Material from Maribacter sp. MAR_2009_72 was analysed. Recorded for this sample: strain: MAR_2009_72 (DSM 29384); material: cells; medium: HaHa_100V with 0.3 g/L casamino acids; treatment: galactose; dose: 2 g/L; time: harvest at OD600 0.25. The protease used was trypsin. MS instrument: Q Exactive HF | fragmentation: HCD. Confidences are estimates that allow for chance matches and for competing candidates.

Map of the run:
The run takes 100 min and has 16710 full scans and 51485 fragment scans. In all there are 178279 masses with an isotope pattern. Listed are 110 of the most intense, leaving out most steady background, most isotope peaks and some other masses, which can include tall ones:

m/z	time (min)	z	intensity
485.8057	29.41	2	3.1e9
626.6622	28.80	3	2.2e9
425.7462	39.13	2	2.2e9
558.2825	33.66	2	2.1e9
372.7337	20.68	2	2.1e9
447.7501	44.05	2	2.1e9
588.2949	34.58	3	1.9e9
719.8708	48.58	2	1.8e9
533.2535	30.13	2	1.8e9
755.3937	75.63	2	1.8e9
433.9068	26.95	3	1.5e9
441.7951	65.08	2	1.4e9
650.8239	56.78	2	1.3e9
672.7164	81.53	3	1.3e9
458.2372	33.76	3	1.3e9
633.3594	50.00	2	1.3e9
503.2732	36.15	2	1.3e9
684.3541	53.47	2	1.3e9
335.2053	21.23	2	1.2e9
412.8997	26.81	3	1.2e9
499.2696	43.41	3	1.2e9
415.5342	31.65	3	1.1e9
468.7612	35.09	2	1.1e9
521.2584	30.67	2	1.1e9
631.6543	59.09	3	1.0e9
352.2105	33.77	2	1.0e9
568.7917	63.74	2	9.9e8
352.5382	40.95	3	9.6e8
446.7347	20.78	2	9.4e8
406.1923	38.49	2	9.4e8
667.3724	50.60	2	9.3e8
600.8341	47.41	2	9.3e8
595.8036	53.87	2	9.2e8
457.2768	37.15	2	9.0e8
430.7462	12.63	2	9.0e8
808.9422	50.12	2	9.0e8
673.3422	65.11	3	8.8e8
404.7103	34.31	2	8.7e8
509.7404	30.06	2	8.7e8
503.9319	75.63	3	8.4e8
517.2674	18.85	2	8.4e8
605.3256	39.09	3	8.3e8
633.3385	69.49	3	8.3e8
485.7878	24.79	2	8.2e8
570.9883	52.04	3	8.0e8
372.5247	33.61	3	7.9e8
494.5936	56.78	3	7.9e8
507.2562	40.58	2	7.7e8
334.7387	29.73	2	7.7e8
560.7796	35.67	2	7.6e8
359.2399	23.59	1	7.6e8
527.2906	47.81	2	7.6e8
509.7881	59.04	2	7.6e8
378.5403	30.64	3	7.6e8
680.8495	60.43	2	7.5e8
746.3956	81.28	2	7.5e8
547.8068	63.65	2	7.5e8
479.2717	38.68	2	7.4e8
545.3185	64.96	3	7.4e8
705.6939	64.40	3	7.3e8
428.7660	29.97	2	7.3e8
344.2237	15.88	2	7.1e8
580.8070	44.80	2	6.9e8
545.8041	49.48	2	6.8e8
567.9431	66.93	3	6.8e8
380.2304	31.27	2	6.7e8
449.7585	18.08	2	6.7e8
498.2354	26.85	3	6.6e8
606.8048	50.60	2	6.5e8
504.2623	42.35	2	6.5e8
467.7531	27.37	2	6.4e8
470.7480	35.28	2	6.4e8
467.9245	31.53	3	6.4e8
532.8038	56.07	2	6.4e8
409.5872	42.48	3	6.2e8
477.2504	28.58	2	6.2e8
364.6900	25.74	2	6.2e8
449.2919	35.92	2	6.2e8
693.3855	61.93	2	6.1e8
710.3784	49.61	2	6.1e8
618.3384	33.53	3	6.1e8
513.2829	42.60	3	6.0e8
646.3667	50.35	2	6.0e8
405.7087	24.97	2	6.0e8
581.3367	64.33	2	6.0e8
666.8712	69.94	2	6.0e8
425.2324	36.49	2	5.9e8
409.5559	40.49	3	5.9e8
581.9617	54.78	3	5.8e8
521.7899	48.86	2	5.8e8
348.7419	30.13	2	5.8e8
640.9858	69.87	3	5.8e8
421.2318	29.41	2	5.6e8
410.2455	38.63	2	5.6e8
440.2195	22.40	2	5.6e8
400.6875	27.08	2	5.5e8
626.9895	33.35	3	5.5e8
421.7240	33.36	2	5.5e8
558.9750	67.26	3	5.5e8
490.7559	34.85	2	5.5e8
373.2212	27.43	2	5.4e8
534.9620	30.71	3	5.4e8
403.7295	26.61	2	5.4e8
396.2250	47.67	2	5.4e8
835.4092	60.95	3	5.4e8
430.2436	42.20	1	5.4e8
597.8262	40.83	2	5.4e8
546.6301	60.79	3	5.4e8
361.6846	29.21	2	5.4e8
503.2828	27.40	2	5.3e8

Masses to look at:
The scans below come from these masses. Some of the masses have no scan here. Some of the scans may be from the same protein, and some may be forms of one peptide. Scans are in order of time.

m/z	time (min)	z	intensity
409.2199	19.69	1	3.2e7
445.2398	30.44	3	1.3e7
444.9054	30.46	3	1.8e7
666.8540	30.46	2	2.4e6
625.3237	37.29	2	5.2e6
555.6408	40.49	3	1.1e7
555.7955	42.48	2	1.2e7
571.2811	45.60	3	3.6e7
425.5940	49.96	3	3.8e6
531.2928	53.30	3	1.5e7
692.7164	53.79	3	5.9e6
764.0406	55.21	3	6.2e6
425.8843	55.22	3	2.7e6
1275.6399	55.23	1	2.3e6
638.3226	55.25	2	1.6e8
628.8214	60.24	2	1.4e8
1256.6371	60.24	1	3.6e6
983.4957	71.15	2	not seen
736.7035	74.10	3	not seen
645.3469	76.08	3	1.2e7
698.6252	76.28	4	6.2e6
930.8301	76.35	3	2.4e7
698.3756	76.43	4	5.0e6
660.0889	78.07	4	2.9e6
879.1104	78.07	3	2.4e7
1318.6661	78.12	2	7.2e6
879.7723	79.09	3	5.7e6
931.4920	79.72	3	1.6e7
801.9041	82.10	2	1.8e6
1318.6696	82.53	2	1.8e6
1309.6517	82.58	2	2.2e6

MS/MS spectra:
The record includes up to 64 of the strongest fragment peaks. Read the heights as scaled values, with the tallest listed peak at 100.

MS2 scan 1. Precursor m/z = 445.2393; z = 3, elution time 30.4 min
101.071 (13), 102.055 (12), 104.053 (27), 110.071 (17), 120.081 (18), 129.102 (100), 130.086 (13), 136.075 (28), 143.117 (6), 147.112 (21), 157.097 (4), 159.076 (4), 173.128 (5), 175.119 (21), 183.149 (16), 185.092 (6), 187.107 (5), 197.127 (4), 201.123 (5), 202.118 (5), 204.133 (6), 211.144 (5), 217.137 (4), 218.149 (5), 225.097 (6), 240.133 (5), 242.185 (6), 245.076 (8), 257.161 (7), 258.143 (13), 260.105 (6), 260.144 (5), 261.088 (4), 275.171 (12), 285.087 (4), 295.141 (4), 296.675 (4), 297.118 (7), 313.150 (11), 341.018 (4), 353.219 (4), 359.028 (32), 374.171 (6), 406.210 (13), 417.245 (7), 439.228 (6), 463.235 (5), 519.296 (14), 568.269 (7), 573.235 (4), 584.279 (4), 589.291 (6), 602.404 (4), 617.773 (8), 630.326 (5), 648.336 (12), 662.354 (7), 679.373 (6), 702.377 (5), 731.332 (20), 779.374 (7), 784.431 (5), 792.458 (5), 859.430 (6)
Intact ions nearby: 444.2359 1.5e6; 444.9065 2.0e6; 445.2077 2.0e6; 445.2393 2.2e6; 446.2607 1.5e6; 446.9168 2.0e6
Peak labels:
y(1) +K 147.112
y(2) +Q 275.171
y(3) +M 406.210
y(4) +L 519.296
y(5) +E 648.336
y(6) +M 779.374
b(2) +LK 242.185
y(1)-H2O 129.102
y(1)-NH3 130.086
y(2)-H2O 257.161
y(2)-NH3 258.143
y(5)-H2O 630.326
prec-NH3+++ 439.228
int PSQ-H2O 295.141
int PSQ 313.150
int MEL 374.171
int PSQME 573.235
imm Q 101.071
imm E 102.055
imm M 104.053
Best hit: LKPSQMELMQK picked at isotope +1 (confidence 0.99)

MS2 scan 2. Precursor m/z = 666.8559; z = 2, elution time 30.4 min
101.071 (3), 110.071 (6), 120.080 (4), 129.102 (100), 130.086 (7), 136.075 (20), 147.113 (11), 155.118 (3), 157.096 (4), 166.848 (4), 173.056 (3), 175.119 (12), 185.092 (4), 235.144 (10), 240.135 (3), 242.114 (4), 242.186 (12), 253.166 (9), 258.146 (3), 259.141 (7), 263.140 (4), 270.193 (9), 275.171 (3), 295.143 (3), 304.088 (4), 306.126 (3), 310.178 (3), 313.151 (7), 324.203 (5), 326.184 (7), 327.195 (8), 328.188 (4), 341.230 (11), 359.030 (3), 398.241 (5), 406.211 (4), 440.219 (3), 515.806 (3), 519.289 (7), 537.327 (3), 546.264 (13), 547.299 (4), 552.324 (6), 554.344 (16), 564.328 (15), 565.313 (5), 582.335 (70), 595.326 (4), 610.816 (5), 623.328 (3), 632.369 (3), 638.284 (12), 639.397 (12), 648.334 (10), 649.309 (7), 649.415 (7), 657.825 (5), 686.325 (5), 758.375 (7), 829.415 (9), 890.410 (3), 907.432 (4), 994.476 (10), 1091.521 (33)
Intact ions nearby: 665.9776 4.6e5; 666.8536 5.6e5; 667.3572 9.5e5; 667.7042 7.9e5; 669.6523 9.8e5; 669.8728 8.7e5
Peak labels:
y(1) +K 147.113
y(2) +Q 275.171
y(3) +M 406.211
y(4) +L 519.289
y(5) +E 648.334
y(7) +QM 907.432
y(8) +S 994.476
y(9) +P 1091.521
y(9)++ 546.264
b(2) +LK 242.186
y(1)-H2O 129.102
y(1)-NH3 130.086
y(2)-NH3 258.146
y(7)-NH3 890.410
int PSQ 313.151
imm Q 101.071
Best hit: LKPSQMELMQK (confidence 0.99)

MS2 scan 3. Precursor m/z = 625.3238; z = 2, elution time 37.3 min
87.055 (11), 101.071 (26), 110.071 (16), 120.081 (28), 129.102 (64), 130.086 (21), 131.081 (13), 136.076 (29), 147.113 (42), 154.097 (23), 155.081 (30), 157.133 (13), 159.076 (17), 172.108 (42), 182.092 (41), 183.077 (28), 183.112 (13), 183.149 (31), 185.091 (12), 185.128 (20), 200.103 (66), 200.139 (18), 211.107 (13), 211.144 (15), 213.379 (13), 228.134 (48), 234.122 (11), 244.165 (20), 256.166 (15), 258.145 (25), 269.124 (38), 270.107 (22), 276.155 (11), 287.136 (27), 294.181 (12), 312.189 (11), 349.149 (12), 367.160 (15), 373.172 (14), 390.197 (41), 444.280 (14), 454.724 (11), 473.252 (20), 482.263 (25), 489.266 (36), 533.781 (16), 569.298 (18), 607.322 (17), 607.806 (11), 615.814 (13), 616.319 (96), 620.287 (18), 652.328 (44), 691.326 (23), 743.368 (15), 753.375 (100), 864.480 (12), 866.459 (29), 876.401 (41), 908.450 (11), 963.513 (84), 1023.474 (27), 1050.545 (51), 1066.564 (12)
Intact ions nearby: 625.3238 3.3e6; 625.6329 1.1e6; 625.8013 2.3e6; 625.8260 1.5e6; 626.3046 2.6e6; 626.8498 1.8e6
Peak labels:
y(1) +K 147.113
y(2) +E 276.155
y(3) +N 390.197
y(4) +V 489.266
y(5) +Y 652.328
y(6) +T 753.375
y(7) +L 866.459
y(8) +P 963.513
y(8)++ 482.263
y(9) +S 1050.545
b(2) +QA 200.103
b(3) +S 287.136
y(1)-H2O 129.102
y(1)-NH3 130.086
y(2)-H2O 258.145
y(3)-NH3 373.172
y(8)-H2O++ 473.252
b(2)-H2O 182.092
b(2)-NH3 183.077
b(3)-H2O 269.124
b(3)-NH3 270.107
b(4)-NH3 367.160
b(7)-H2O 743.368
a(1) 101.071
a(2) 172.108
prec-H2O++ 616.319
int AS-CO 131.081
int AS 159.076
int PL-CO 183.149
int SP 185.091
int PL 211.144
int PLT-H2O 294.181
int PLT 312.189
imm N 87.055
imm Y 136.076
Best hit: QASPLTYVNEK (confidence 0.99)

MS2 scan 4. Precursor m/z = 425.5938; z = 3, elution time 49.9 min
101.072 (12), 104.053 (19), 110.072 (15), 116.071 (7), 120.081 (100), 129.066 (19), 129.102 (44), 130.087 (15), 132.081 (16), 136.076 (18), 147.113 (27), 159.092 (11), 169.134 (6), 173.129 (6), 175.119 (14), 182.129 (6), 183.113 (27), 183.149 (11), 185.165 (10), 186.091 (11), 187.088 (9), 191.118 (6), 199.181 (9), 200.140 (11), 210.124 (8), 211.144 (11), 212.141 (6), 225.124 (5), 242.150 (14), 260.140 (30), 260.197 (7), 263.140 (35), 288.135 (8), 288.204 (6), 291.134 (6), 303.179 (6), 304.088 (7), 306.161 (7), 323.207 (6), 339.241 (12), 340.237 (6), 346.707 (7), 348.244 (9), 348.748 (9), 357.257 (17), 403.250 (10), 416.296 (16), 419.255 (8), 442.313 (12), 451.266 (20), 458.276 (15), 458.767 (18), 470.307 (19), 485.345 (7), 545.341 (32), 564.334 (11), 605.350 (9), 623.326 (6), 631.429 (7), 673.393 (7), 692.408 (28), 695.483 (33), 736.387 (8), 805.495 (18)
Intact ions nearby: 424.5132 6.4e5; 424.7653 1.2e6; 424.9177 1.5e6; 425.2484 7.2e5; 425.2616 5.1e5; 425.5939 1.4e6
Peak labels:
y(1) +K 147.113
y(3) +LR 416.296
y(4) +E 545.341
y(5) +F 692.408
y(5)++ 346.707
y(6) +L 805.495
y(6)++ 403.250
b(9)++ 564.334
y(1)-H2O 129.102
y(1)-NH3 130.087
y(7)-H2O++ 458.276
y(7)-NH3++ 458.767
b(2)-H2O 210.124
b(3)-H2O 323.207
b(4)-H2O 451.266
a(1) 101.072
a(2) 200.140
prec-H2O+++ 419.255
imm F 120.081
Best hit: QVIQLFELRK picked at isotope +1 (confidence 0.98)

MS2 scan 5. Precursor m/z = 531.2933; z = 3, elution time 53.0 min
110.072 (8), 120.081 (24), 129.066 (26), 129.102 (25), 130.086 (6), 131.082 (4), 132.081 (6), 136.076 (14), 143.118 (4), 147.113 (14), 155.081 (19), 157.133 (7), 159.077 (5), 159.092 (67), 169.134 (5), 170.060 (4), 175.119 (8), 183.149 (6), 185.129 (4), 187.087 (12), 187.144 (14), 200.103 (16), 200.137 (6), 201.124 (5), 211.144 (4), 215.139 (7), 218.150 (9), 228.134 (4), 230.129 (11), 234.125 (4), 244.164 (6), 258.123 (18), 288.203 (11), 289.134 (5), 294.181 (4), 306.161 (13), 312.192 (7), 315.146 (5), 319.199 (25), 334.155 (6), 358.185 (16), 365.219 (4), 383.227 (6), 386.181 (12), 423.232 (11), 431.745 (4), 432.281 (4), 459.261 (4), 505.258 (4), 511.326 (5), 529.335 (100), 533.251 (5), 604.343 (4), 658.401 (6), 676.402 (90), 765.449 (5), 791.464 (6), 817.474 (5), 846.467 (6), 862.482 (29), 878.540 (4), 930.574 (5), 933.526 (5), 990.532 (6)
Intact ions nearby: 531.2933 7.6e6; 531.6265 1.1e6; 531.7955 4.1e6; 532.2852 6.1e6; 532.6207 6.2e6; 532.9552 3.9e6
Peak labels:
y(1) +K 147.113
y(7) 817.474
y(8) +I 930.574
b(2) +AS 159.077
y(1)-H2O 129.102
y(1)-NH3 130.086
a(2) 131.082
imm F 120.081
Best hit: ASNLFEITIDKNVK (confidence 0.90)

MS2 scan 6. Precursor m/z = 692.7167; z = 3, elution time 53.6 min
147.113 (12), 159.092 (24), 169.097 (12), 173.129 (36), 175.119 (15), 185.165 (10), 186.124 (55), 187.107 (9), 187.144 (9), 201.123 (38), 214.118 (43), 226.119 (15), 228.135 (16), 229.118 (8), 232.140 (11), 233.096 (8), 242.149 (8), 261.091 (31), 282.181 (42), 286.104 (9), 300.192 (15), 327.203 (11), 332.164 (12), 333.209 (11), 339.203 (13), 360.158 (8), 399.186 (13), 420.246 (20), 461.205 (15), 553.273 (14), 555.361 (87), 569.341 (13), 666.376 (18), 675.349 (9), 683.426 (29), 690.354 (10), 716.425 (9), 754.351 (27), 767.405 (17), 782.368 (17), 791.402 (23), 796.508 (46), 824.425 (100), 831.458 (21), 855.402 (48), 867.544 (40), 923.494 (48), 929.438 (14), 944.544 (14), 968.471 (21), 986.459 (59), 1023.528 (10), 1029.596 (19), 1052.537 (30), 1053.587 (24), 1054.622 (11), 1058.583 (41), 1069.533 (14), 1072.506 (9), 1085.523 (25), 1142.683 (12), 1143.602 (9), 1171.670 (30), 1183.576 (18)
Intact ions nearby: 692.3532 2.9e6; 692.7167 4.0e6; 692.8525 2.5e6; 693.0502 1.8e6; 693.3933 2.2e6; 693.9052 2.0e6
Peak labels:
y(1) +R 175.119
y(2) +G 232.140
y(5) +PLI 555.361
y(6) +Q 683.426
y(7) +I 796.508
y(8) +A 867.544
b(2) +VN 214.118
b(5) +KIN 569.341
b(9) 1023.528
y(16)-NH3++ 923.494
a(2) 186.124
int IQP 339.203
imm W 159.092
Best hit: VNKINPDNQWAIQPLIGR (confidence 0.99)
Further peaks fit a co-eluting peptide: SLMEVGTLTNYR, charge 2, m/z 692.35; its peaks: b(2) 201.123, b(3) 332.164, b(4) 461.205, y(4) 553.273, y(6) 767.405, y(7) 824.425, y(9) 1052.537, y(10) 1183.576

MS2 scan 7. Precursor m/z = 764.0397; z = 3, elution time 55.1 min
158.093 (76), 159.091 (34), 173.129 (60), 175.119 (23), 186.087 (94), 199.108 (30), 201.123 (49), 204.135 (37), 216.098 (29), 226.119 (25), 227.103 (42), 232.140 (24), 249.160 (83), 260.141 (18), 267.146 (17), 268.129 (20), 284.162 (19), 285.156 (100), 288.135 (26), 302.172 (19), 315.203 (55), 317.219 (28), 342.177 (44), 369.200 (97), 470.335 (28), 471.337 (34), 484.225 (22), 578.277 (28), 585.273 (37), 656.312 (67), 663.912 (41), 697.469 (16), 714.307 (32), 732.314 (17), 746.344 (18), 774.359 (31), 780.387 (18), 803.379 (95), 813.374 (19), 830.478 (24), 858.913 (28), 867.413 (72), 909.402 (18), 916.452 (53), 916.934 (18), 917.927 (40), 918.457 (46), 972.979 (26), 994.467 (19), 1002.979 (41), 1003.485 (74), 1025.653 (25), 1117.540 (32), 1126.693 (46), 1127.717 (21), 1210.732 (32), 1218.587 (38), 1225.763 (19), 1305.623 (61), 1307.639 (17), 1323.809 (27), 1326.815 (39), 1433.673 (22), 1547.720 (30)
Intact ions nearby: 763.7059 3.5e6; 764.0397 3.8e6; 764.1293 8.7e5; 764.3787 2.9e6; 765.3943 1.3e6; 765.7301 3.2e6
Peak labels:
y(1) +R 175.119
y(2) +G 232.140
y(3) +H 369.200
y(4) +D 484.225
y(5) +T 585.273
y(6) +A 656.312
y(7) +F 803.379
y(10) +NSL 1117.540
y(11) +T 1218.587
y(12) +S 1305.623
y(13) +Q 1433.673
y(14) +N 1547.720
y(14)++ 774.359
y(16)++ +TW 917.927
y(18)++ +GI 1002.979
b(2) +NA 186.087
b(3) +V 285.156
b(4) +G 342.177
y(18)-NH3++ 994.467
b(3)-H2O 267.146
b(3)-NH3 268.129
a(2) 158.093
int SL-CO 173.129
int SL 201.123
int QS 216.098
int TW-CO 260.141
int TW 288.135
imm W 159.091
y(18)++ M+1 1003.485
Best hit: NAVGITWNQSTNSLFATDHGR picked at isotope +1 (confidence 0.99)

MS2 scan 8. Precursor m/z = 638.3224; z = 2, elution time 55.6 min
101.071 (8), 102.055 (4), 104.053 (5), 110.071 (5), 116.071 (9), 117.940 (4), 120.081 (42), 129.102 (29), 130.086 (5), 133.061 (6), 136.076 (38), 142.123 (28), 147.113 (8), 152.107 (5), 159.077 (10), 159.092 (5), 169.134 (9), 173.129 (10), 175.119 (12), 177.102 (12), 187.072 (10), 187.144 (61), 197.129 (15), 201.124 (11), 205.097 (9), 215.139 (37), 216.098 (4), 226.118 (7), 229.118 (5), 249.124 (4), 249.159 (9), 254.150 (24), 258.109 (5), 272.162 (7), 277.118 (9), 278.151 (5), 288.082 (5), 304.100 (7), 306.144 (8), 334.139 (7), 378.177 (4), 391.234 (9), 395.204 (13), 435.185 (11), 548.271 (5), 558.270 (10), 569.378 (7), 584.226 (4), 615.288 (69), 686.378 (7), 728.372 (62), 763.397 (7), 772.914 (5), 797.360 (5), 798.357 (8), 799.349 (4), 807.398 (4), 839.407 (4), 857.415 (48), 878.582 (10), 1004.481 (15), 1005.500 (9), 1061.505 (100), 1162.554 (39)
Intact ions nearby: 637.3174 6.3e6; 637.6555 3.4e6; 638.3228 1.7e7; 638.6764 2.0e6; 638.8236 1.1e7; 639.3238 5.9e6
Peak labels:
y(1) +R 175.119
y(3) +GY 395.204
y(4) +Y 558.270
y(5) +G 615.288
y(6) +L 728.372
y(7) +E 857.415
y(8) +F 1004.481
y(9) +G 1061.505
y(10) +T 1162.554
b(2) +IT 215.139
b(3) +G 272.162
b(5) +FE 548.271
y(3)-NH3 378.177
y(7)-H2O 839.407
b(2)-H2O 197.129
b(3)-H2O 254.150
a(2) 187.144
int TG 159.077
int GF-CO 177.102
int GF 205.097
int FE-CO 249.124
int FE 277.118
int TGF 306.144
int GFE 334.139
int TGFE 435.185
imm E 102.055
imm F 120.081
imm Y 136.076
Best hit: ITGFELGYGYR (confidence 0.99)
Source protein: TonB-dependent receptor (CJ263_09455, A0A223V4V0, Maribacter cobaltidurans)

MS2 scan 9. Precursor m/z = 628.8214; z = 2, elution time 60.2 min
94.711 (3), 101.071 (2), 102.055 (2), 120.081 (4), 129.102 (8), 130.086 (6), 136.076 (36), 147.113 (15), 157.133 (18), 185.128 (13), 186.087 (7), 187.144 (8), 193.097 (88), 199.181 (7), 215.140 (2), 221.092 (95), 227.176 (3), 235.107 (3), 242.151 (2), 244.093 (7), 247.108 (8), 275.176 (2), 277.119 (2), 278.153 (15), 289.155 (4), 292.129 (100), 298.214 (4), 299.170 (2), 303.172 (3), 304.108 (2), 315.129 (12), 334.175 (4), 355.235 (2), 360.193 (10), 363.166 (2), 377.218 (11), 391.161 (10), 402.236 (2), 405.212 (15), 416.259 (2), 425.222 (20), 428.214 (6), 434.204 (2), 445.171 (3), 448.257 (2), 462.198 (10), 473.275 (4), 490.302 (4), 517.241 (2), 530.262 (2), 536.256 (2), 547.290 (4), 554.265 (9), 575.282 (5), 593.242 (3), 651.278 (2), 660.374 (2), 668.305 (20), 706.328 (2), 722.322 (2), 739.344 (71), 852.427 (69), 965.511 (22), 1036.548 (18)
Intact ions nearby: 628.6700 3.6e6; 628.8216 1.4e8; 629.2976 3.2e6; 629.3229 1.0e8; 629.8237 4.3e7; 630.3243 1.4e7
Peak labels:
y(1) +K 147.113
y(2) +M 278.153
y(3) +F 425.222
y(4) +E 554.265
y(5) +N 668.305
y(6) +A 739.344
y(7) +L 852.427
y(8) +L 965.511
y(9) +A 1036.548
b(2) +GY 221.092
b(3) +A 292.129
b(4) +L 405.212
y(1)-H2O 129.102
y(1)-NH3 130.086
y(4)-H2O 536.256
y(5)-NH3 651.278
y(6)-NH3 722.322
a(2) 193.097
a(4) 377.218
int AL-CO 157.133
int AL 185.128
int AN 186.087
int LL-CO 199.181
int LL 227.176
int YA 235.107
int NE 244.093
int EF 277.119
int ALL 298.214
int LAN 299.170
int ANE 315.129
int NEF 391.161
int LANE 428.214
int ANEF 462.198
imm E 102.055
imm F 120.081
imm Y 136.076
Best hit: GYALLANEFMK (confidence 0.99)
Source protein: G-D-S-L family lipolytic protein (CJ263_09610, A0A223VB94, Maribacter cobaltidurans)

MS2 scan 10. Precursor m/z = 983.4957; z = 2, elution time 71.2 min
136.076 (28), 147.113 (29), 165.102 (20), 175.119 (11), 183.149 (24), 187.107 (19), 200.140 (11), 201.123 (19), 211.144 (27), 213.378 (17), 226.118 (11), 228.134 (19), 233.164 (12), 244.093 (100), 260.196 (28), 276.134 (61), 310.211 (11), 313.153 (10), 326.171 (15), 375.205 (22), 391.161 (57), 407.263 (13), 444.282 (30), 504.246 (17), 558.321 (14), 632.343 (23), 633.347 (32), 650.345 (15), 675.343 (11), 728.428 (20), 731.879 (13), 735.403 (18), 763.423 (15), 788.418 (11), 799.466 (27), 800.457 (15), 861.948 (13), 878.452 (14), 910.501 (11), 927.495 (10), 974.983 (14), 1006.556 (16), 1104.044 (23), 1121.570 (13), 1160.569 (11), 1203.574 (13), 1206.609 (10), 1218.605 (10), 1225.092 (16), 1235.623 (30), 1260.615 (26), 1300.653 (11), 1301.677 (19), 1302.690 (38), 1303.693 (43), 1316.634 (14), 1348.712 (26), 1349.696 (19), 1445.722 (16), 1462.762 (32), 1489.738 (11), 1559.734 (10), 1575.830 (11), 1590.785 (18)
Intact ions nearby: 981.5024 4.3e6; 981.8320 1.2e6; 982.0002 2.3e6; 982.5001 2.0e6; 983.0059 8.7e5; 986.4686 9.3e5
Peak labels:
y(1) +K 147.113
y(2) +L 260.196
y(3) +F 407.263
y(5) +NE 650.345
y(6) +L 763.423
y(7) +D 878.452
y(8) +K 1006.556
y(9) +D 1121.570
y(10) +N 1235.623
y(11) +L 1348.712
y(12) +N 1462.762
y(12)++ 731.879
y(13) +L 1575.830
y(13)++ 788.418
y(14)++ +F 861.948
b(2) +DQ 244.093
b(3) +F 391.161
b(4) +L 504.246
b(10) 1203.574
b(11) +L 1316.634
b(13) +NE 1559.734
y(5)-H2O 632.343
y(10)-NH3 1218.605
y(12)-NH3 1445.722
prec-NH3++ 974.983
int LN-CO 200.140
int LN 228.134
int QF 276.134
int FLN 375.205
Best hit: DQFLNLNDKDLNEFLK (confidence 0.99)

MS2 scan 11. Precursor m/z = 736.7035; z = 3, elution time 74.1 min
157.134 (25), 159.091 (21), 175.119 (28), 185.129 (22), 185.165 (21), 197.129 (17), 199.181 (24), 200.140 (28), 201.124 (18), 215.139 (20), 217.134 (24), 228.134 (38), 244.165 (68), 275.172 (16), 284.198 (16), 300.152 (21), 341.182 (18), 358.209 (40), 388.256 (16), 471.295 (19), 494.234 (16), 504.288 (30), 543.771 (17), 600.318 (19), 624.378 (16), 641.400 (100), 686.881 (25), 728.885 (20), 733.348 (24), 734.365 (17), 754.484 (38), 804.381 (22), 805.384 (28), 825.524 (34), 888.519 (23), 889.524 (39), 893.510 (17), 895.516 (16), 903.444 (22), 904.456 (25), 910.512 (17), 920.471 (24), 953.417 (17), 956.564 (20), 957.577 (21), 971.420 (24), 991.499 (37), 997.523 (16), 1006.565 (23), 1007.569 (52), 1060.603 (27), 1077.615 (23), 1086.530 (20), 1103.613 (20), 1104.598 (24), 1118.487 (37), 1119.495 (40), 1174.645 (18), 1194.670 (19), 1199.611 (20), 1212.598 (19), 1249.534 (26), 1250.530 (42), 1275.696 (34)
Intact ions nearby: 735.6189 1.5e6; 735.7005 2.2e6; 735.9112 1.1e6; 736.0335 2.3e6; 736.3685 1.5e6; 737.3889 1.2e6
Peak labels:
y(2) +PK 244.165
y(3) +N 358.209
y(4) +L 471.295
y(6) +GL 641.400
y(7) +L 754.484
y(8) +A 825.524
y(9) +M 956.564
b(8) 971.420
b(9) +F 1118.487
b(10) +M 1249.534
y(3)-NH3 341.182
y(6)-NH3 624.378
b(8)-H2O 953.417
int LGL 284.198
b(9) M+1 1119.495
b(10) M+1 1250.530
Best hit: SGYYRDQTFMMALGLLNPK picked at isotope +3 (confidence 0.99)

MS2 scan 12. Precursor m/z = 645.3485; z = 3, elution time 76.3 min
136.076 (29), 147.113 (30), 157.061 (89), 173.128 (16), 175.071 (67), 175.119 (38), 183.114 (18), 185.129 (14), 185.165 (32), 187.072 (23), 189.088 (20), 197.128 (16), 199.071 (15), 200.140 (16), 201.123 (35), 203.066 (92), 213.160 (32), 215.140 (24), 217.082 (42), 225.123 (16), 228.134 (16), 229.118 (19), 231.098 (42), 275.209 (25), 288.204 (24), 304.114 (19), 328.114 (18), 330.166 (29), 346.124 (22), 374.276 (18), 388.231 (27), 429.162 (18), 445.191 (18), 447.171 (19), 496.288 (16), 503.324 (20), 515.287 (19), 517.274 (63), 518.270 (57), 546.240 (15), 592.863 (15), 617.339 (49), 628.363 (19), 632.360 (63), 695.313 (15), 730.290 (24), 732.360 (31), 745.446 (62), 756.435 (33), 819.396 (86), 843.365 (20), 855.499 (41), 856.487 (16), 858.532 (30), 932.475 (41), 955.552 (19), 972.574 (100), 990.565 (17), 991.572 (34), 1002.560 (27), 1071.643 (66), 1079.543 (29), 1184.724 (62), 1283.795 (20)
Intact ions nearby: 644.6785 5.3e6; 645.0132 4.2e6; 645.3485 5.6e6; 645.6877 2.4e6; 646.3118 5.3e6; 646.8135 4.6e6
Peak labels:
y(1) +R 175.119
y(4) +TNQ 518.270
y(5) +V 617.339
y(6) +D 732.360
y(7) +S 819.396
y(8) +L 932.475
y(9) +F 1079.543
b(5) 515.287
b(6) +I 628.363
b(7) +Q 756.435
b(8) +V 855.499
b(9) +F 1002.560
Best hit: KSEGLIQVFLSDVTNQR (confidence 0.99)

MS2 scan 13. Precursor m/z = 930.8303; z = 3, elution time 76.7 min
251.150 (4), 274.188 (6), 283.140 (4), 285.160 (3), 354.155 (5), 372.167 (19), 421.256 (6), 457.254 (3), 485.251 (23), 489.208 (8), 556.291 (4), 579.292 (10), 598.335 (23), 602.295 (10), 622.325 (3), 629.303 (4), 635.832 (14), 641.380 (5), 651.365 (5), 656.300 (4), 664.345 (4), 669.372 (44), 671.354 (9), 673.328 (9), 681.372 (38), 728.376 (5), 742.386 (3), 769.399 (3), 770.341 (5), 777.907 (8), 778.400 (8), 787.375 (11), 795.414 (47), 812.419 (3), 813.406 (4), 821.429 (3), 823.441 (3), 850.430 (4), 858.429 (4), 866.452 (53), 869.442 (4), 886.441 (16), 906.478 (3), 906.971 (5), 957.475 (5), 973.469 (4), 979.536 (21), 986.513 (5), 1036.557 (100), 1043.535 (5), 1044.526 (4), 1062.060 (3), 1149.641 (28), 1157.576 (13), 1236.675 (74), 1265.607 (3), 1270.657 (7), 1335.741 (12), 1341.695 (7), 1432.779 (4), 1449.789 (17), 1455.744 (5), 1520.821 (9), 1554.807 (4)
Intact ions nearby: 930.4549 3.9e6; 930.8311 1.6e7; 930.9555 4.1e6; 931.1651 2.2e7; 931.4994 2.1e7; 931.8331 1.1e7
Peak labels:
y(2) +VR 274.188
y(3) +F 421.256
y(5) +PY 681.372
y(6) +N 795.414
y(7) +A 866.452
y(8) +L 979.536
y(9) +G 1036.557
y(10) +L 1149.641
y(11) +S 1236.675
y(12) +V 1335.741
y(13) +N 1449.789
y(14) +A 1520.821
b(3) +SFH 372.167
b(4) +L 485.251
b(5) +L 598.335
b(6) +A 669.372
b(8) +PG 823.441
b(9) +Y 986.513
b(10) +G 1043.535
b(11) +N 1157.576
b(11)++ 579.292
b(12) +L 1270.657
b(12)++ 635.832
b(13) +A 1341.695
b(13)++ 671.354
b(14) +N 1455.744
b(14)++ 728.376
b(15) +V 1554.807
b(15)++ 777.907
b(16)++ +S 821.429
b(18)++ +LG 906.478
y(5)-NH3 664.345
b(3)-H2O 354.155
b(6)-H2O 651.365
b(15)-NH3++ 769.399
b(16)-H2O++ 812.419
a(4) 457.254
a(6) 641.380
int HL 251.150
int ANP 283.140
int PGYGN 489.208
int PGYGNL 602.295
Best hit: SFHLLAPGYGNLANVSLGLANPYFVR (confidence 0.99)
Source protein: G-D-S-L family lipolytic protein (CJ263_09610, A0A223VB94, Maribacter cobaltidurans)

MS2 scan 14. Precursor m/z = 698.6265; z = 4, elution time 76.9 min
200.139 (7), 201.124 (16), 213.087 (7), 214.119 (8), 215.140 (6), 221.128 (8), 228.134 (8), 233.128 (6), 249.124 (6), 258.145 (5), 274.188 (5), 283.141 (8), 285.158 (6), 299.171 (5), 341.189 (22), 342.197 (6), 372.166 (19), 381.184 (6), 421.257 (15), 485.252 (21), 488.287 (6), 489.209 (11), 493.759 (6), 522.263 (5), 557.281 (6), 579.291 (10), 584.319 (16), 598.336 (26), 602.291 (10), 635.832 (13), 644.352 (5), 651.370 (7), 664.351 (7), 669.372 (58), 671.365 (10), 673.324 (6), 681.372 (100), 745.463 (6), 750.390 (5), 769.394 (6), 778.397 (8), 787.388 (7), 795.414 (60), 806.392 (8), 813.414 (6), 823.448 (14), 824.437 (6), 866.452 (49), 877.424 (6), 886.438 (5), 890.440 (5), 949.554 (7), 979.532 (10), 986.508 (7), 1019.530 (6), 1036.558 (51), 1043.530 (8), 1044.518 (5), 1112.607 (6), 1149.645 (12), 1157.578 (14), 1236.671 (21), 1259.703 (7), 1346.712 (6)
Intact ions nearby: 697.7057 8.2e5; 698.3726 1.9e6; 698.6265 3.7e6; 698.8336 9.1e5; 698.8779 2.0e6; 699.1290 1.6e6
Peak labels:
y(2) +VR 274.188
y(3) +F 421.257
y(4) +Y 584.319
y(5) +P 681.372
y(5)++ 341.189
y(6) +N 795.414
y(7) +A 866.452
y(8) +L 979.532
y(9) +G 1036.558
y(10) +L 1149.645
y(11) +S 1236.671
b(3) +SFH 372.166
b(4) +L 485.252
b(5) +L 598.336
b(6) +A 669.372
b(8) +PG 823.448
b(9) +Y 986.508
b(9)++ 493.759
b(10) +G 1043.530
b(11) +N 1157.578
b(11)++ 579.291
b(12)++ +L 635.832
y(5)-NH3 664.351
y(9)-NH3 1019.530
b(15)-NH3++ 769.394
int NL-CO 200.139
int SL 201.124
int NV 214.119
int NL 228.134
int SLG 258.145
int ANP 283.141
int GNL 285.158
int NLA 299.171
int PGYGN 489.209
int PGYGNL 602.291
Best hit: SFHLLAPGYGNLANVSLGLANPYFVR picked at isotope +1 (confidence 0.95)
Source protein: G-D-S-L family lipolytic protein (CJ263_09610, A0A223VB94, Maribacter cobaltidurans)

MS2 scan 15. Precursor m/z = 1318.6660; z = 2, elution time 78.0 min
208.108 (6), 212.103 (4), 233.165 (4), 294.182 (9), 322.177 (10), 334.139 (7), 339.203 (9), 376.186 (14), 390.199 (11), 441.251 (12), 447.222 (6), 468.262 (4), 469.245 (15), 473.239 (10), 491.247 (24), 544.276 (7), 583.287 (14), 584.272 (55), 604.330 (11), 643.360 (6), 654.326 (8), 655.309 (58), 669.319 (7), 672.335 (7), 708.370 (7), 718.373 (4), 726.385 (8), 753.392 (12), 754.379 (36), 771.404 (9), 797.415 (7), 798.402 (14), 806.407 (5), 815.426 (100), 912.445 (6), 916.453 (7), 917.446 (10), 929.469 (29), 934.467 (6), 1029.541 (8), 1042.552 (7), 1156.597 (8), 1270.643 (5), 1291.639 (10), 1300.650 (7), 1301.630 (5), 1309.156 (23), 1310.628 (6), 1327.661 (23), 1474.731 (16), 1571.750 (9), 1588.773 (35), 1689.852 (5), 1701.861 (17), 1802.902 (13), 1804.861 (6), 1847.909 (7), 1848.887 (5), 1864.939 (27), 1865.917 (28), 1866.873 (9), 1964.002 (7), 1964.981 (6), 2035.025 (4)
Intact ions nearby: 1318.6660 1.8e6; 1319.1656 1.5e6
Peak labels:
y(3) +NEK 390.199
y(4) +T 491.247
y(5) +L 604.330
y(6) +N 718.373
y(7) +P 815.426
y(8) +N 929.469
y(9) +L 1042.552
y(10) +N 1156.597
y(11) +N 1270.643
y(12) +G 1327.661
y(13) +F 1474.731
y(14) +N 1588.773
y(15) +I 1701.861
y(17) +VY 1964.002
y(18) +A 2035.025
b(3) +QPL 339.203
b(6) +FDA 672.335
b(7) +V 771.404
b(8) +Y 934.467
y(4)-H2O 473.239
y(7)-H2O 797.415
y(7)-NH3 798.402
y(8)-NH3 912.445
y(12)-NH3 1310.628
y(14)-NH3 1571.750
y(16)-NH3 1847.909
b(2)-H2O 208.108
b(3)-NH3 322.177
b(4)-H2O 468.262
b(4)-NH3 469.245
b(5)-H2O 583.287
b(5)-NH3 584.272
b(6)-H2O 654.326
b(6)-NH3 655.309
b(7)-H2O 753.392
b(7)-NH3 754.379
b(8)-H2O 916.453
b(8)-NH3 917.446
b(9)-H2O 1029.541
b(11)-NH3 1291.639
b(16)-H2O 1802.902
prec-H2O++ 1309.156
int NP 212.103
int FDA 334.139
int LFD 376.186
int LFDA 447.222
int PLFDA 544.276
int PNLTNE 669.319
Best hit: QPLFDAVYINFGNNLNPNLTNEK picked at isotope +1 (confidence 0.50) or QPLFDAVYLNFGNNLNPNLTNEK picked at isotope +1 (confidence 0.50)
The sequence fits with Ile and with Leu.
Source protein: TonB-dependent receptor (CJ263_09455, A0A223V4V0, Maribacter cobaltidurans)

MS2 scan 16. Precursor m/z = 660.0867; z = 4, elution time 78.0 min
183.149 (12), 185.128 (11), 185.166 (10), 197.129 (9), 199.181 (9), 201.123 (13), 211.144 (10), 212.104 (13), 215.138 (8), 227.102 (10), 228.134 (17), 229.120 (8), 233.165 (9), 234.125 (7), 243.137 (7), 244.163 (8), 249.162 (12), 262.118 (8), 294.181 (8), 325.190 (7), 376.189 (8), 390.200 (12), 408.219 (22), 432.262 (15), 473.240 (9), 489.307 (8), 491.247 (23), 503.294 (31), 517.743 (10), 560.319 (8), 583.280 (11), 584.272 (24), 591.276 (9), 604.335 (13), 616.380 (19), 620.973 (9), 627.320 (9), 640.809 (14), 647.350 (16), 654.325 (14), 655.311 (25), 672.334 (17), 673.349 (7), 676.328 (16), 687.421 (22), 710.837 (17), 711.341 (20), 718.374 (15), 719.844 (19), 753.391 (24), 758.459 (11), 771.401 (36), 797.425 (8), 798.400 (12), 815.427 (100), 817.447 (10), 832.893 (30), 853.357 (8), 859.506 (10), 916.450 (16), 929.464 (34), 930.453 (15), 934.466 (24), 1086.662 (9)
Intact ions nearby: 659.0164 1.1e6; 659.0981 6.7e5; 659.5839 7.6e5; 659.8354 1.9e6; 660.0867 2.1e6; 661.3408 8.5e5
Peak labels:
y(3) +NEK 390.200
y(4) +T 491.247
y(5) +L 604.335
y(6) +N 718.374
y(7) +P 815.427
y(7)++ 408.219
y(8) +N 929.464
b(6) 672.334
b(7) +V 771.401
b(8) +Y 934.466
y(4)-H2O 473.240
y(7)-H2O 797.425
y(7)-NH3 798.400
y(11)-NH3++ 627.320
b(5)-H2O 583.280
b(5)-NH3 584.272
b(6)-H2O 654.325
b(6)-NH3 655.311
b(7)-H2O 753.391
b(8)-H2O 916.450
int PL-CO 183.149
int LT-H2O 197.129
int PL 211.144
int NP 212.104
int LT 215.138
int IN 228.134
int NF-CO 234.125
int NF 262.118
int LNP 325.190
int LFD 376.189
Best hit: QPLFDAVYINFGNNLNPNLTNEK picked at isotope +2 (confidence 0.40) or QPLFDAVYLNFGNNLNPNLTNEK picked at isotope +2 (confidence 0.40)
The sequence fits with Ile and with Leu.
Source protein: TonB-dependent receptor (CJ263_09455, A0A223V4V0, Maribacter cobaltidurans)

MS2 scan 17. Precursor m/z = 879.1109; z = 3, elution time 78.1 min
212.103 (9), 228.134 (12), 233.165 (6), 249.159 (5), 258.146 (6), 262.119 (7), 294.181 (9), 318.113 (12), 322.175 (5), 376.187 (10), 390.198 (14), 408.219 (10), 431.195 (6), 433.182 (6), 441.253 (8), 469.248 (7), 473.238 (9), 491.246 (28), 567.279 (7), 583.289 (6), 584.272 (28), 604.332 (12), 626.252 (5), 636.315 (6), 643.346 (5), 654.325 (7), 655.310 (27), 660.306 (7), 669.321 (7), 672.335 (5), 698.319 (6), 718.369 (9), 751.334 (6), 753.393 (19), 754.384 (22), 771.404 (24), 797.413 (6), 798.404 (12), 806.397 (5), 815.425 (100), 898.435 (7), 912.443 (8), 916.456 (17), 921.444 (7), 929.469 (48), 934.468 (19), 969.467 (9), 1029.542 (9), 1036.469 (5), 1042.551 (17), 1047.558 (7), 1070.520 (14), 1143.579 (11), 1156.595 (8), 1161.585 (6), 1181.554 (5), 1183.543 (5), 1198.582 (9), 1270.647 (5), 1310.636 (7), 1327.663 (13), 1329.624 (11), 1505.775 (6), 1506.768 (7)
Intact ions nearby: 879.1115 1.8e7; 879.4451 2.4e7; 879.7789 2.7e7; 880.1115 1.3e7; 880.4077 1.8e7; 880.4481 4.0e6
Peak labels:
y(3) +NEK 390.198
y(4) +T 491.246
y(5) +L 604.332
y(6) +N 718.369
y(7) +P 815.425
y(7)++ 408.219
y(8) +N 929.469
y(9) +L 1042.551
y(10) +N 1156.595
y(11) +N 1270.647
y(12) +G 1327.663
b(6) 672.335
b(7) +V 771.404
b(8) +Y 934.468
b(9) +I 1047.558
b(10) +N 1161.585
y(2)-H2O 258.146
y(4)-H2O 473.238
y(7)-H2O 797.413
y(7)-NH3 798.404
y(8)-NH3 912.443
y(12)-NH3 1310.636
b(3)-NH3 322.175
b(4)-NH3 469.248
b(5)-H2O 583.289
b(5)-NH3 584.272
b(6)-H2O 654.325
b(6)-NH3 655.310
b(7)-H2O 753.393
b(7)-NH3 754.384
b(8)-H2O 916.456
b(9)-H2O 1029.542
b(10)-H2O 1143.579
int NP 212.103
int IN 228.134
int NF 262.119
int LFD 376.187
int NFGN 433.182
int PLFDAV 643.346
int PNLTNE 669.321
Best hit: QPLFDAVYINFGNNLNPNLTNEK (confidence 0.50) or QPLFDAVYLNFGNNLNPNLTNEK (confidence 0.50)
The sequence fits with Ile and with Leu.
Source protein: TonB-dependent receptor (CJ263_09455, A0A223V4V0, Maribacter cobaltidurans)

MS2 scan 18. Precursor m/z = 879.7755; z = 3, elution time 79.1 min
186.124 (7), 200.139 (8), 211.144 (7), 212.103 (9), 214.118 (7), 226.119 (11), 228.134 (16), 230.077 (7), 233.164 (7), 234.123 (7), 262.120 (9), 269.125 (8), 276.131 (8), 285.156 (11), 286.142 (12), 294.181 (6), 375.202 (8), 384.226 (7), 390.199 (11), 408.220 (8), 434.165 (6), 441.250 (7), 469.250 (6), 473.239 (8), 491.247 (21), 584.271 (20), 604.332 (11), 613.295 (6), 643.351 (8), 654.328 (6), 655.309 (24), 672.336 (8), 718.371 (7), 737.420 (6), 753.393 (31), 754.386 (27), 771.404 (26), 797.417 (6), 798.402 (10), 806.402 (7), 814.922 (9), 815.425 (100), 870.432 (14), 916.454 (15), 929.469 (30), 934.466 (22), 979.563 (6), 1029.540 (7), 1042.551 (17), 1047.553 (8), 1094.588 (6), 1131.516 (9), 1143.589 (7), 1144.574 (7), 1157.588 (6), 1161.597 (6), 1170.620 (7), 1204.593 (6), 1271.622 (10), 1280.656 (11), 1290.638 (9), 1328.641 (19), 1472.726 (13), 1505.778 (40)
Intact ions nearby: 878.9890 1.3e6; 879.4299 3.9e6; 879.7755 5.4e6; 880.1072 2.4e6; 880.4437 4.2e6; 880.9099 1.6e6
Peak labels:
y(3) +NEK 390.199
y(4) +T 491.247
y(5) +L 604.332
y(6) +N 718.371
y(7) +P 815.425
y(7)++ 408.220
y(8) +N 929.469
y(9) +L 1042.551
y(10) +N[Deamidated] 1157.588
y(11) +N 1271.622
y(12) +G 1328.641
b(2) +QP 226.119
b(6) 672.336
b(7) +V 771.404
b(8) +Y 934.466
b(9) +I 1047.553
b(10) +N 1161.597
y(4)-H2O 473.239
y(7)-H2O 797.417
y(7)-NH3 798.402
b(4)-NH3 469.250
b(5)-NH3 584.271
b(6)-H2O 654.328
b(6)-NH3 655.309
b(7)-H2O 753.393
b(7)-NH3 754.386
b(8)-H2O 916.454
b(9)-H2O 1029.540
b(10)-H2O 1143.589
b(10)-NH3 1144.574
b(11)-H2O 1290.638
int IN-CO 200.139
int PL 211.144
int NP 212.103
int IN 228.134
int NN[Deamidated] 230.077
int NF-CO 234.123
int NF 262.120
int DAV 286.142
int INF 375.202
int FGNN[Deamidated] 434.165
Best hit: QPLFDAVYINFGNN[Deamidated]LNPNLTNEK picked at isotope +1 (confidence 0.75) or QPLFDAVYINFGN[Deamidated]NLNPNLTNEK picked at isotope +1 (confidence 0.15)
Source protein: TonB-dependent receptor (CJ263_09455, A0A223V4V0, Maribacter cobaltidurans)

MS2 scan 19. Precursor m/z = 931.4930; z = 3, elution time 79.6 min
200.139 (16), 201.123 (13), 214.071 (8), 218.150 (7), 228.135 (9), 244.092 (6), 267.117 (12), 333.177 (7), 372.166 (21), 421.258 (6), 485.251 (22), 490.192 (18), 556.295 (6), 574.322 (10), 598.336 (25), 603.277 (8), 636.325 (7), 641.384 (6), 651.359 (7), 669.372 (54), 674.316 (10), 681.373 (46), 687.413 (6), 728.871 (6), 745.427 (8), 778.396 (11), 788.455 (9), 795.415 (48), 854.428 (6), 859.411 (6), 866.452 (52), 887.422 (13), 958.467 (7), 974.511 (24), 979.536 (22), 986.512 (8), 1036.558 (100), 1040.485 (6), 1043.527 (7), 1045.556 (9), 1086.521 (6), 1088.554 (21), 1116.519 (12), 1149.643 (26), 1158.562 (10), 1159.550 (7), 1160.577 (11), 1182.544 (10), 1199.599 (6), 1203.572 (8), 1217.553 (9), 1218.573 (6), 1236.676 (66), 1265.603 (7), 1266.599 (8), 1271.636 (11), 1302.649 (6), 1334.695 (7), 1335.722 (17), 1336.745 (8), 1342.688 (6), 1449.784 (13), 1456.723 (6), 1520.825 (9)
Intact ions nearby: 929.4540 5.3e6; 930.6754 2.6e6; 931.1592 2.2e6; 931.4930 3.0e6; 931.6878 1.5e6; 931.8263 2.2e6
Peak labels:
y(3) +FVR 421.258
y(5) +PY 681.373
y(6) +N 795.415
y(7) +A 866.452
y(8) +L 979.536
y(9) +G 1036.558
y(10) +L 1149.643
y(11) +S 1236.676
y(13) +NV 1449.784
y(14) +A 1520.825
b(3) +SFH 372.166
b(4) +L 485.251
b(5) +L 598.336
b(6) +A 669.372
b(9) +PGY 986.512
b(10) +G 1043.527
b(11) +N[Deamidated] 1158.562
b(12) +L 1271.636
b(12)++ 636.325
b(13) +A 1342.688
b(14) +N 1456.723
b(14)++ 728.871
b(15)++ +V 778.396
y(21)-H2O++ 1088.554
b(6)-H2O 651.359
int SL 201.123
int PGYGN[Deamidated] 490.192
int PGYGN[Deamidated]L 603.277
Best hit: SFHLLAPGYGN[Deamidated]LANVSLGLANPYFVR picked at isotope +1 (confidence 0.90)
Source protein: G-D-S-L family lipolytic protein (CJ263_09610, A0A223VB94, Maribacter cobaltidurans)

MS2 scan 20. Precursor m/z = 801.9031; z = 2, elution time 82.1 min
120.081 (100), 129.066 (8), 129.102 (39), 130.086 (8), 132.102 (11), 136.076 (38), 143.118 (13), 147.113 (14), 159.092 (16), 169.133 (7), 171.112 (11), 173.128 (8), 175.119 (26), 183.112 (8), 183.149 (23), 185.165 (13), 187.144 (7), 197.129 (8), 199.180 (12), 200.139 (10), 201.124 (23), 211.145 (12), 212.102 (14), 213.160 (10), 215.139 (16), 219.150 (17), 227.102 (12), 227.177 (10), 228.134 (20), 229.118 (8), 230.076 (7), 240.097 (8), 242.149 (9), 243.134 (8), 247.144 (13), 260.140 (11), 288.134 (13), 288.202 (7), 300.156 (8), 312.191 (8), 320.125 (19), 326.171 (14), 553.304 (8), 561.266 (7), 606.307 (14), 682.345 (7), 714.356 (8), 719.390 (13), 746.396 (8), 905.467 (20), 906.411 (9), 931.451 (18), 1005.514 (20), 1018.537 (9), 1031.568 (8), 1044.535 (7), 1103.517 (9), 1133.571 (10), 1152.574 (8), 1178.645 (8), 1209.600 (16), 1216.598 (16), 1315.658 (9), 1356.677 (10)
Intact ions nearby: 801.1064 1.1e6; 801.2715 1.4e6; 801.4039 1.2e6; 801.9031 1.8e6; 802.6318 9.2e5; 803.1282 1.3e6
Peak labels:
y(1) +R 175.119
y(6) 746.396
y(9) +GTT 1005.514
y(10) +F 1152.574
y(11) +G 1209.600
y(12) +F 1356.677
b(2) +VF 247.144
y(8)-NH3 931.451
a(2) 219.150
imm F 120.081
imm W 159.092
Best hit: VFFGFGTTWNLSAR (confidence 0.90)
Source protein: TonB-dependent receptor (CJ263_09455, A0A223V4V0, Maribacter cobaltidurans)

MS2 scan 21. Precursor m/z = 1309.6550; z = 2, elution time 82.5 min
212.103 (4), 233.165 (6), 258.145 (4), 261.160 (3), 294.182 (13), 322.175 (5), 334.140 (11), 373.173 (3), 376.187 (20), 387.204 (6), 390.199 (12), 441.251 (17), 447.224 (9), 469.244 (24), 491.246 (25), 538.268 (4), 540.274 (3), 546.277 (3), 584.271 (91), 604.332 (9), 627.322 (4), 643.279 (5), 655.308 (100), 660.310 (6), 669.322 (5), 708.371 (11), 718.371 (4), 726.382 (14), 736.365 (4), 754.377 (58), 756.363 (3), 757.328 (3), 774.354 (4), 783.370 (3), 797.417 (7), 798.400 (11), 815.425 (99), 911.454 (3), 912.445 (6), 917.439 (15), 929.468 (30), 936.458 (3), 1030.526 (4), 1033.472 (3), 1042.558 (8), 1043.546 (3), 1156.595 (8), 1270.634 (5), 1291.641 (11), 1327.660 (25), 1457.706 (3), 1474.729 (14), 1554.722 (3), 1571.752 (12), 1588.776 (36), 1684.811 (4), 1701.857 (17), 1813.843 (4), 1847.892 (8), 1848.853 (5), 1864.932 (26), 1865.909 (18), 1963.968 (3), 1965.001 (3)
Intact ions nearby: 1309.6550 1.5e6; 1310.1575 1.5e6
Peak labels:
y(3) +NEK 390.199
y(4) +T 491.246
y(5) +L 604.332
y(6) +N 718.371
y(7) +P 815.425
y(8) +N 929.468
y(9) +L 1042.558
y(10) +N 1156.595
y(11) +N 1270.634
y(12) +G 1327.660
y(13) +F 1474.729
y(14) +N 1588.776
y(15) +I 1701.857
y(16) +Y 1864.932
b(3) +[Gln->pyro-Glu]-QPL 322.175
b(4) +F 469.244
b(5) +D 584.271
b(6) +A 655.308
b(7) +V 754.377
b(8) +Y 917.439
b(9) +I 1030.526
b(11) +NF 1291.641
y(2)-H2O 258.145
y(3)-NH3 373.173
y(7)-H2O 797.417
y(7)-NH3 798.400
y(8)-H2O 911.454
y(8)-NH3 912.445
y(13)-NH3 1457.706
y(14)-NH3 1571.752
y(16)-NH3 1847.892
b(7)-H2O 736.365
a(3) 294.182
a(4) 441.251
a(7) 726.382
int NP 212.103
int LF-CO 233.165
int LF 261.160
int FDA 334.140
int LFD 376.187
int LFDA 447.224
int YINF 538.268
int PNLTN 540.274
int PNLTNE 669.322
Best hit: [Gln->pyro-Glu]-QPLFDAVYINFGNNLNPNLTNEK (confidence 0.45) or [Gln->pyro-Glu]-QPLFDAVYLNFGNNLNPNLTNEK (confidence 0.45)
The sequence fits with Ile and with Leu.
Source protein: TonB-dependent receptor (CJ263_09455, A0A223V4V0, Maribacter cobaltidurans)

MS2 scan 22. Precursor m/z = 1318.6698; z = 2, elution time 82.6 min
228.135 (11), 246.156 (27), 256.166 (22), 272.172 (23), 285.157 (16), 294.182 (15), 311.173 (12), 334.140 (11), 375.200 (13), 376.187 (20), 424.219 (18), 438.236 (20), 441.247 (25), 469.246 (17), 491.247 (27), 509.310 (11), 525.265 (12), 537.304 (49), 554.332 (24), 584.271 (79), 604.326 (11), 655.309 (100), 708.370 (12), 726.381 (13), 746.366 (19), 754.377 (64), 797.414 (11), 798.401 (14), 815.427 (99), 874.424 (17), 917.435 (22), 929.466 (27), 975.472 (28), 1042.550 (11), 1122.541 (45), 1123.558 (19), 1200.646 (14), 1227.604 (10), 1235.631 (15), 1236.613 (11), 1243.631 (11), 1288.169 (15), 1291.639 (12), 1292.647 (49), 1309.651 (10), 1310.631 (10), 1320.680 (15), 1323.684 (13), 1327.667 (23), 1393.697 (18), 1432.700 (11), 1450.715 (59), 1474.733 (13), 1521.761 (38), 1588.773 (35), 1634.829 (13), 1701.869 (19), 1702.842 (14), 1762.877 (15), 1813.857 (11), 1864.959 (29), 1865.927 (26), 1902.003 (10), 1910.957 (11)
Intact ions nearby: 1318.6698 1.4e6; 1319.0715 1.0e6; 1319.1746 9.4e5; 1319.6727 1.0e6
Peak labels:
y(4) 491.247
y(5) +L 604.326
y(7) +PN 815.427
y(8) +N 929.466
y(9) +L 1042.550
y(12) +GNN 1327.667
y(13) +F 1474.733
y(14) +N 1588.773
y(15) +I 1701.869
y(7)-H2O 797.414
y(7)-NH3 798.401
y(12)-NH3 1310.631
b(4)-NH3 469.246
b(5)-NH3 584.271
b(6)-NH3 655.309
b(7)-NH3 754.377
b(8)-NH3 917.435
b(11)-NH3 1291.639
prec-NH3++ 1309.651
int IN 228.135
int FDA 334.140
int LFD 376.187
b(11)-NH3 M+1 1292.647
Best hit: QPLFDAVYINFGNNLNPNLTNEK picked at isotope +1 (confidence 0.40) or QPLFDAVYLNFGNNLNPNLTNEK picked at isotope +1 (confidence 0.40) or Q[Deamidated]PLFDAVYINFGNNLNPNLTNEK (confidence 0.10)
Source protein: TonB-dependent receptor (CJ263_09455, A0A223V4V0, Maribacter cobaltidurans)

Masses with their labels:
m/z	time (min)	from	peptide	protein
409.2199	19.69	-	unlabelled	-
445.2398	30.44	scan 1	LKPSQMELMQK picked at isotope +1	-
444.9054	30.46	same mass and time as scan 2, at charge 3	LKPSQMELMQK	-
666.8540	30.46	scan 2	LKPSQMELMQK	-
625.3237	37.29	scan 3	QASPLTYVNEK	-
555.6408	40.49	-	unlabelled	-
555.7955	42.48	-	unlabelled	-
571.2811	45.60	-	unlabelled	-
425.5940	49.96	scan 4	QVIQLFELRK picked at isotope +1	-
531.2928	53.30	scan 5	ASNLFEITIDKNVK	-
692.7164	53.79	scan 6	VNKINPDNQWAIQPLIGR	-
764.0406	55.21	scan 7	NAVGITWNQSTNSLFATDHGR picked at isotope +1	-
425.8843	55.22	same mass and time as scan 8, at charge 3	ITGFELGYGYR	TonB-dependent receptor (A0A223V4V0)
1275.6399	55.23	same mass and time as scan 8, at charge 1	ITGFELGYGYR	TonB-dependent receptor (A0A223V4V0)
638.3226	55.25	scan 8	ITGFELGYGYR	TonB-dependent receptor (A0A223V4V0)
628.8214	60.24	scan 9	GYALLANEFMK	G-D-S-L family lipolytic protein (A0A223VB94)
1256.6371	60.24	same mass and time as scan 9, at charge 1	GYALLANEFMK	G-D-S-L family lipolytic protein (A0A223VB94)
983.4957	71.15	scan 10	DQFLNLNDKDLNEFLK	-
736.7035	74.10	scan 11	SGYYRDQTFMMALGLLNPK picked at isotope +3	-
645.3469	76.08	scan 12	KSEGLIQVFLSDVTNQR	-
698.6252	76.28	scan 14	SFHLLAPGYGNLANVSLGLANPYFVR picked at isotope +1	G-D-S-L family lipolytic protein (A0A223VB94)
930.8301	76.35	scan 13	SFHLLAPGYGNLANVSLGLANPYFVR	G-D-S-L family lipolytic protein (A0A223VB94)
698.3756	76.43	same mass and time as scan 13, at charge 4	SFHLLAPGYGNLANVSLGLANPYFVR	G-D-S-L family lipolytic protein (A0A223VB94)
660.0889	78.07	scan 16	QPLFDAVYINFGNNLNPNLTNEK picked at isotope +2 (I or L uncertain)	TonB-dependent receptor (A0A223V4V0)
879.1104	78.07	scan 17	QPLFDAVYINFGNNLNPNLTNEK (I or L uncertain)	TonB-dependent receptor (A0A223V4V0)
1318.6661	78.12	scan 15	QPLFDAVYINFGNNLNPNLTNEK picked at isotope +1 (I or L uncertain)	TonB-dependent receptor (A0A223V4V0)
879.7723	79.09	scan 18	QPLFDAVYINFGNN[Deamidated]LNPNLTNEK picked at isotope +1 (uncertain)	TonB-dependent receptor (A0A223V4V0)
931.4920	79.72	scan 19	SFHLLAPGYGN[Deamidated]LANVSLGLANPYFVR picked at isotope +1	G-D-S-L family lipolytic protein (A0A223VB94)
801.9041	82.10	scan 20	VFFGFGTTWNLSAR	TonB-dependent receptor (A0A223V4V0)
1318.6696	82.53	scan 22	QPLFDAVYINFGNNLNPNLTNEK picked at isotope +1 (I or L uncertain)	TonB-dependent receptor (A0A223V4V0)
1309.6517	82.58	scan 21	[Gln->pyro-Glu]-QPLFDAVYINFGNNLNPNLTNEK (I or L uncertain)	TonB-dependent receptor (A0A223V4V0)

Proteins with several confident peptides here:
- Scans 8, 15, 16, 17, 18, 20, 21 and 22: 3 peptides of TonB-dependent receptor (CJ263_09455, A0A223V4V0, Maribacter cobaltidurans). These scans cover residues 633-666 and 885-898 of its 901 residues.
- Scans 9, 13, 14 and 19: 2 peptides of G-D-S-L family lipolytic protein (CJ263_09610, A0A223VB94, Maribacter cobaltidurans). These scans cover residues 156-181 and 503-513 of its 544 residues.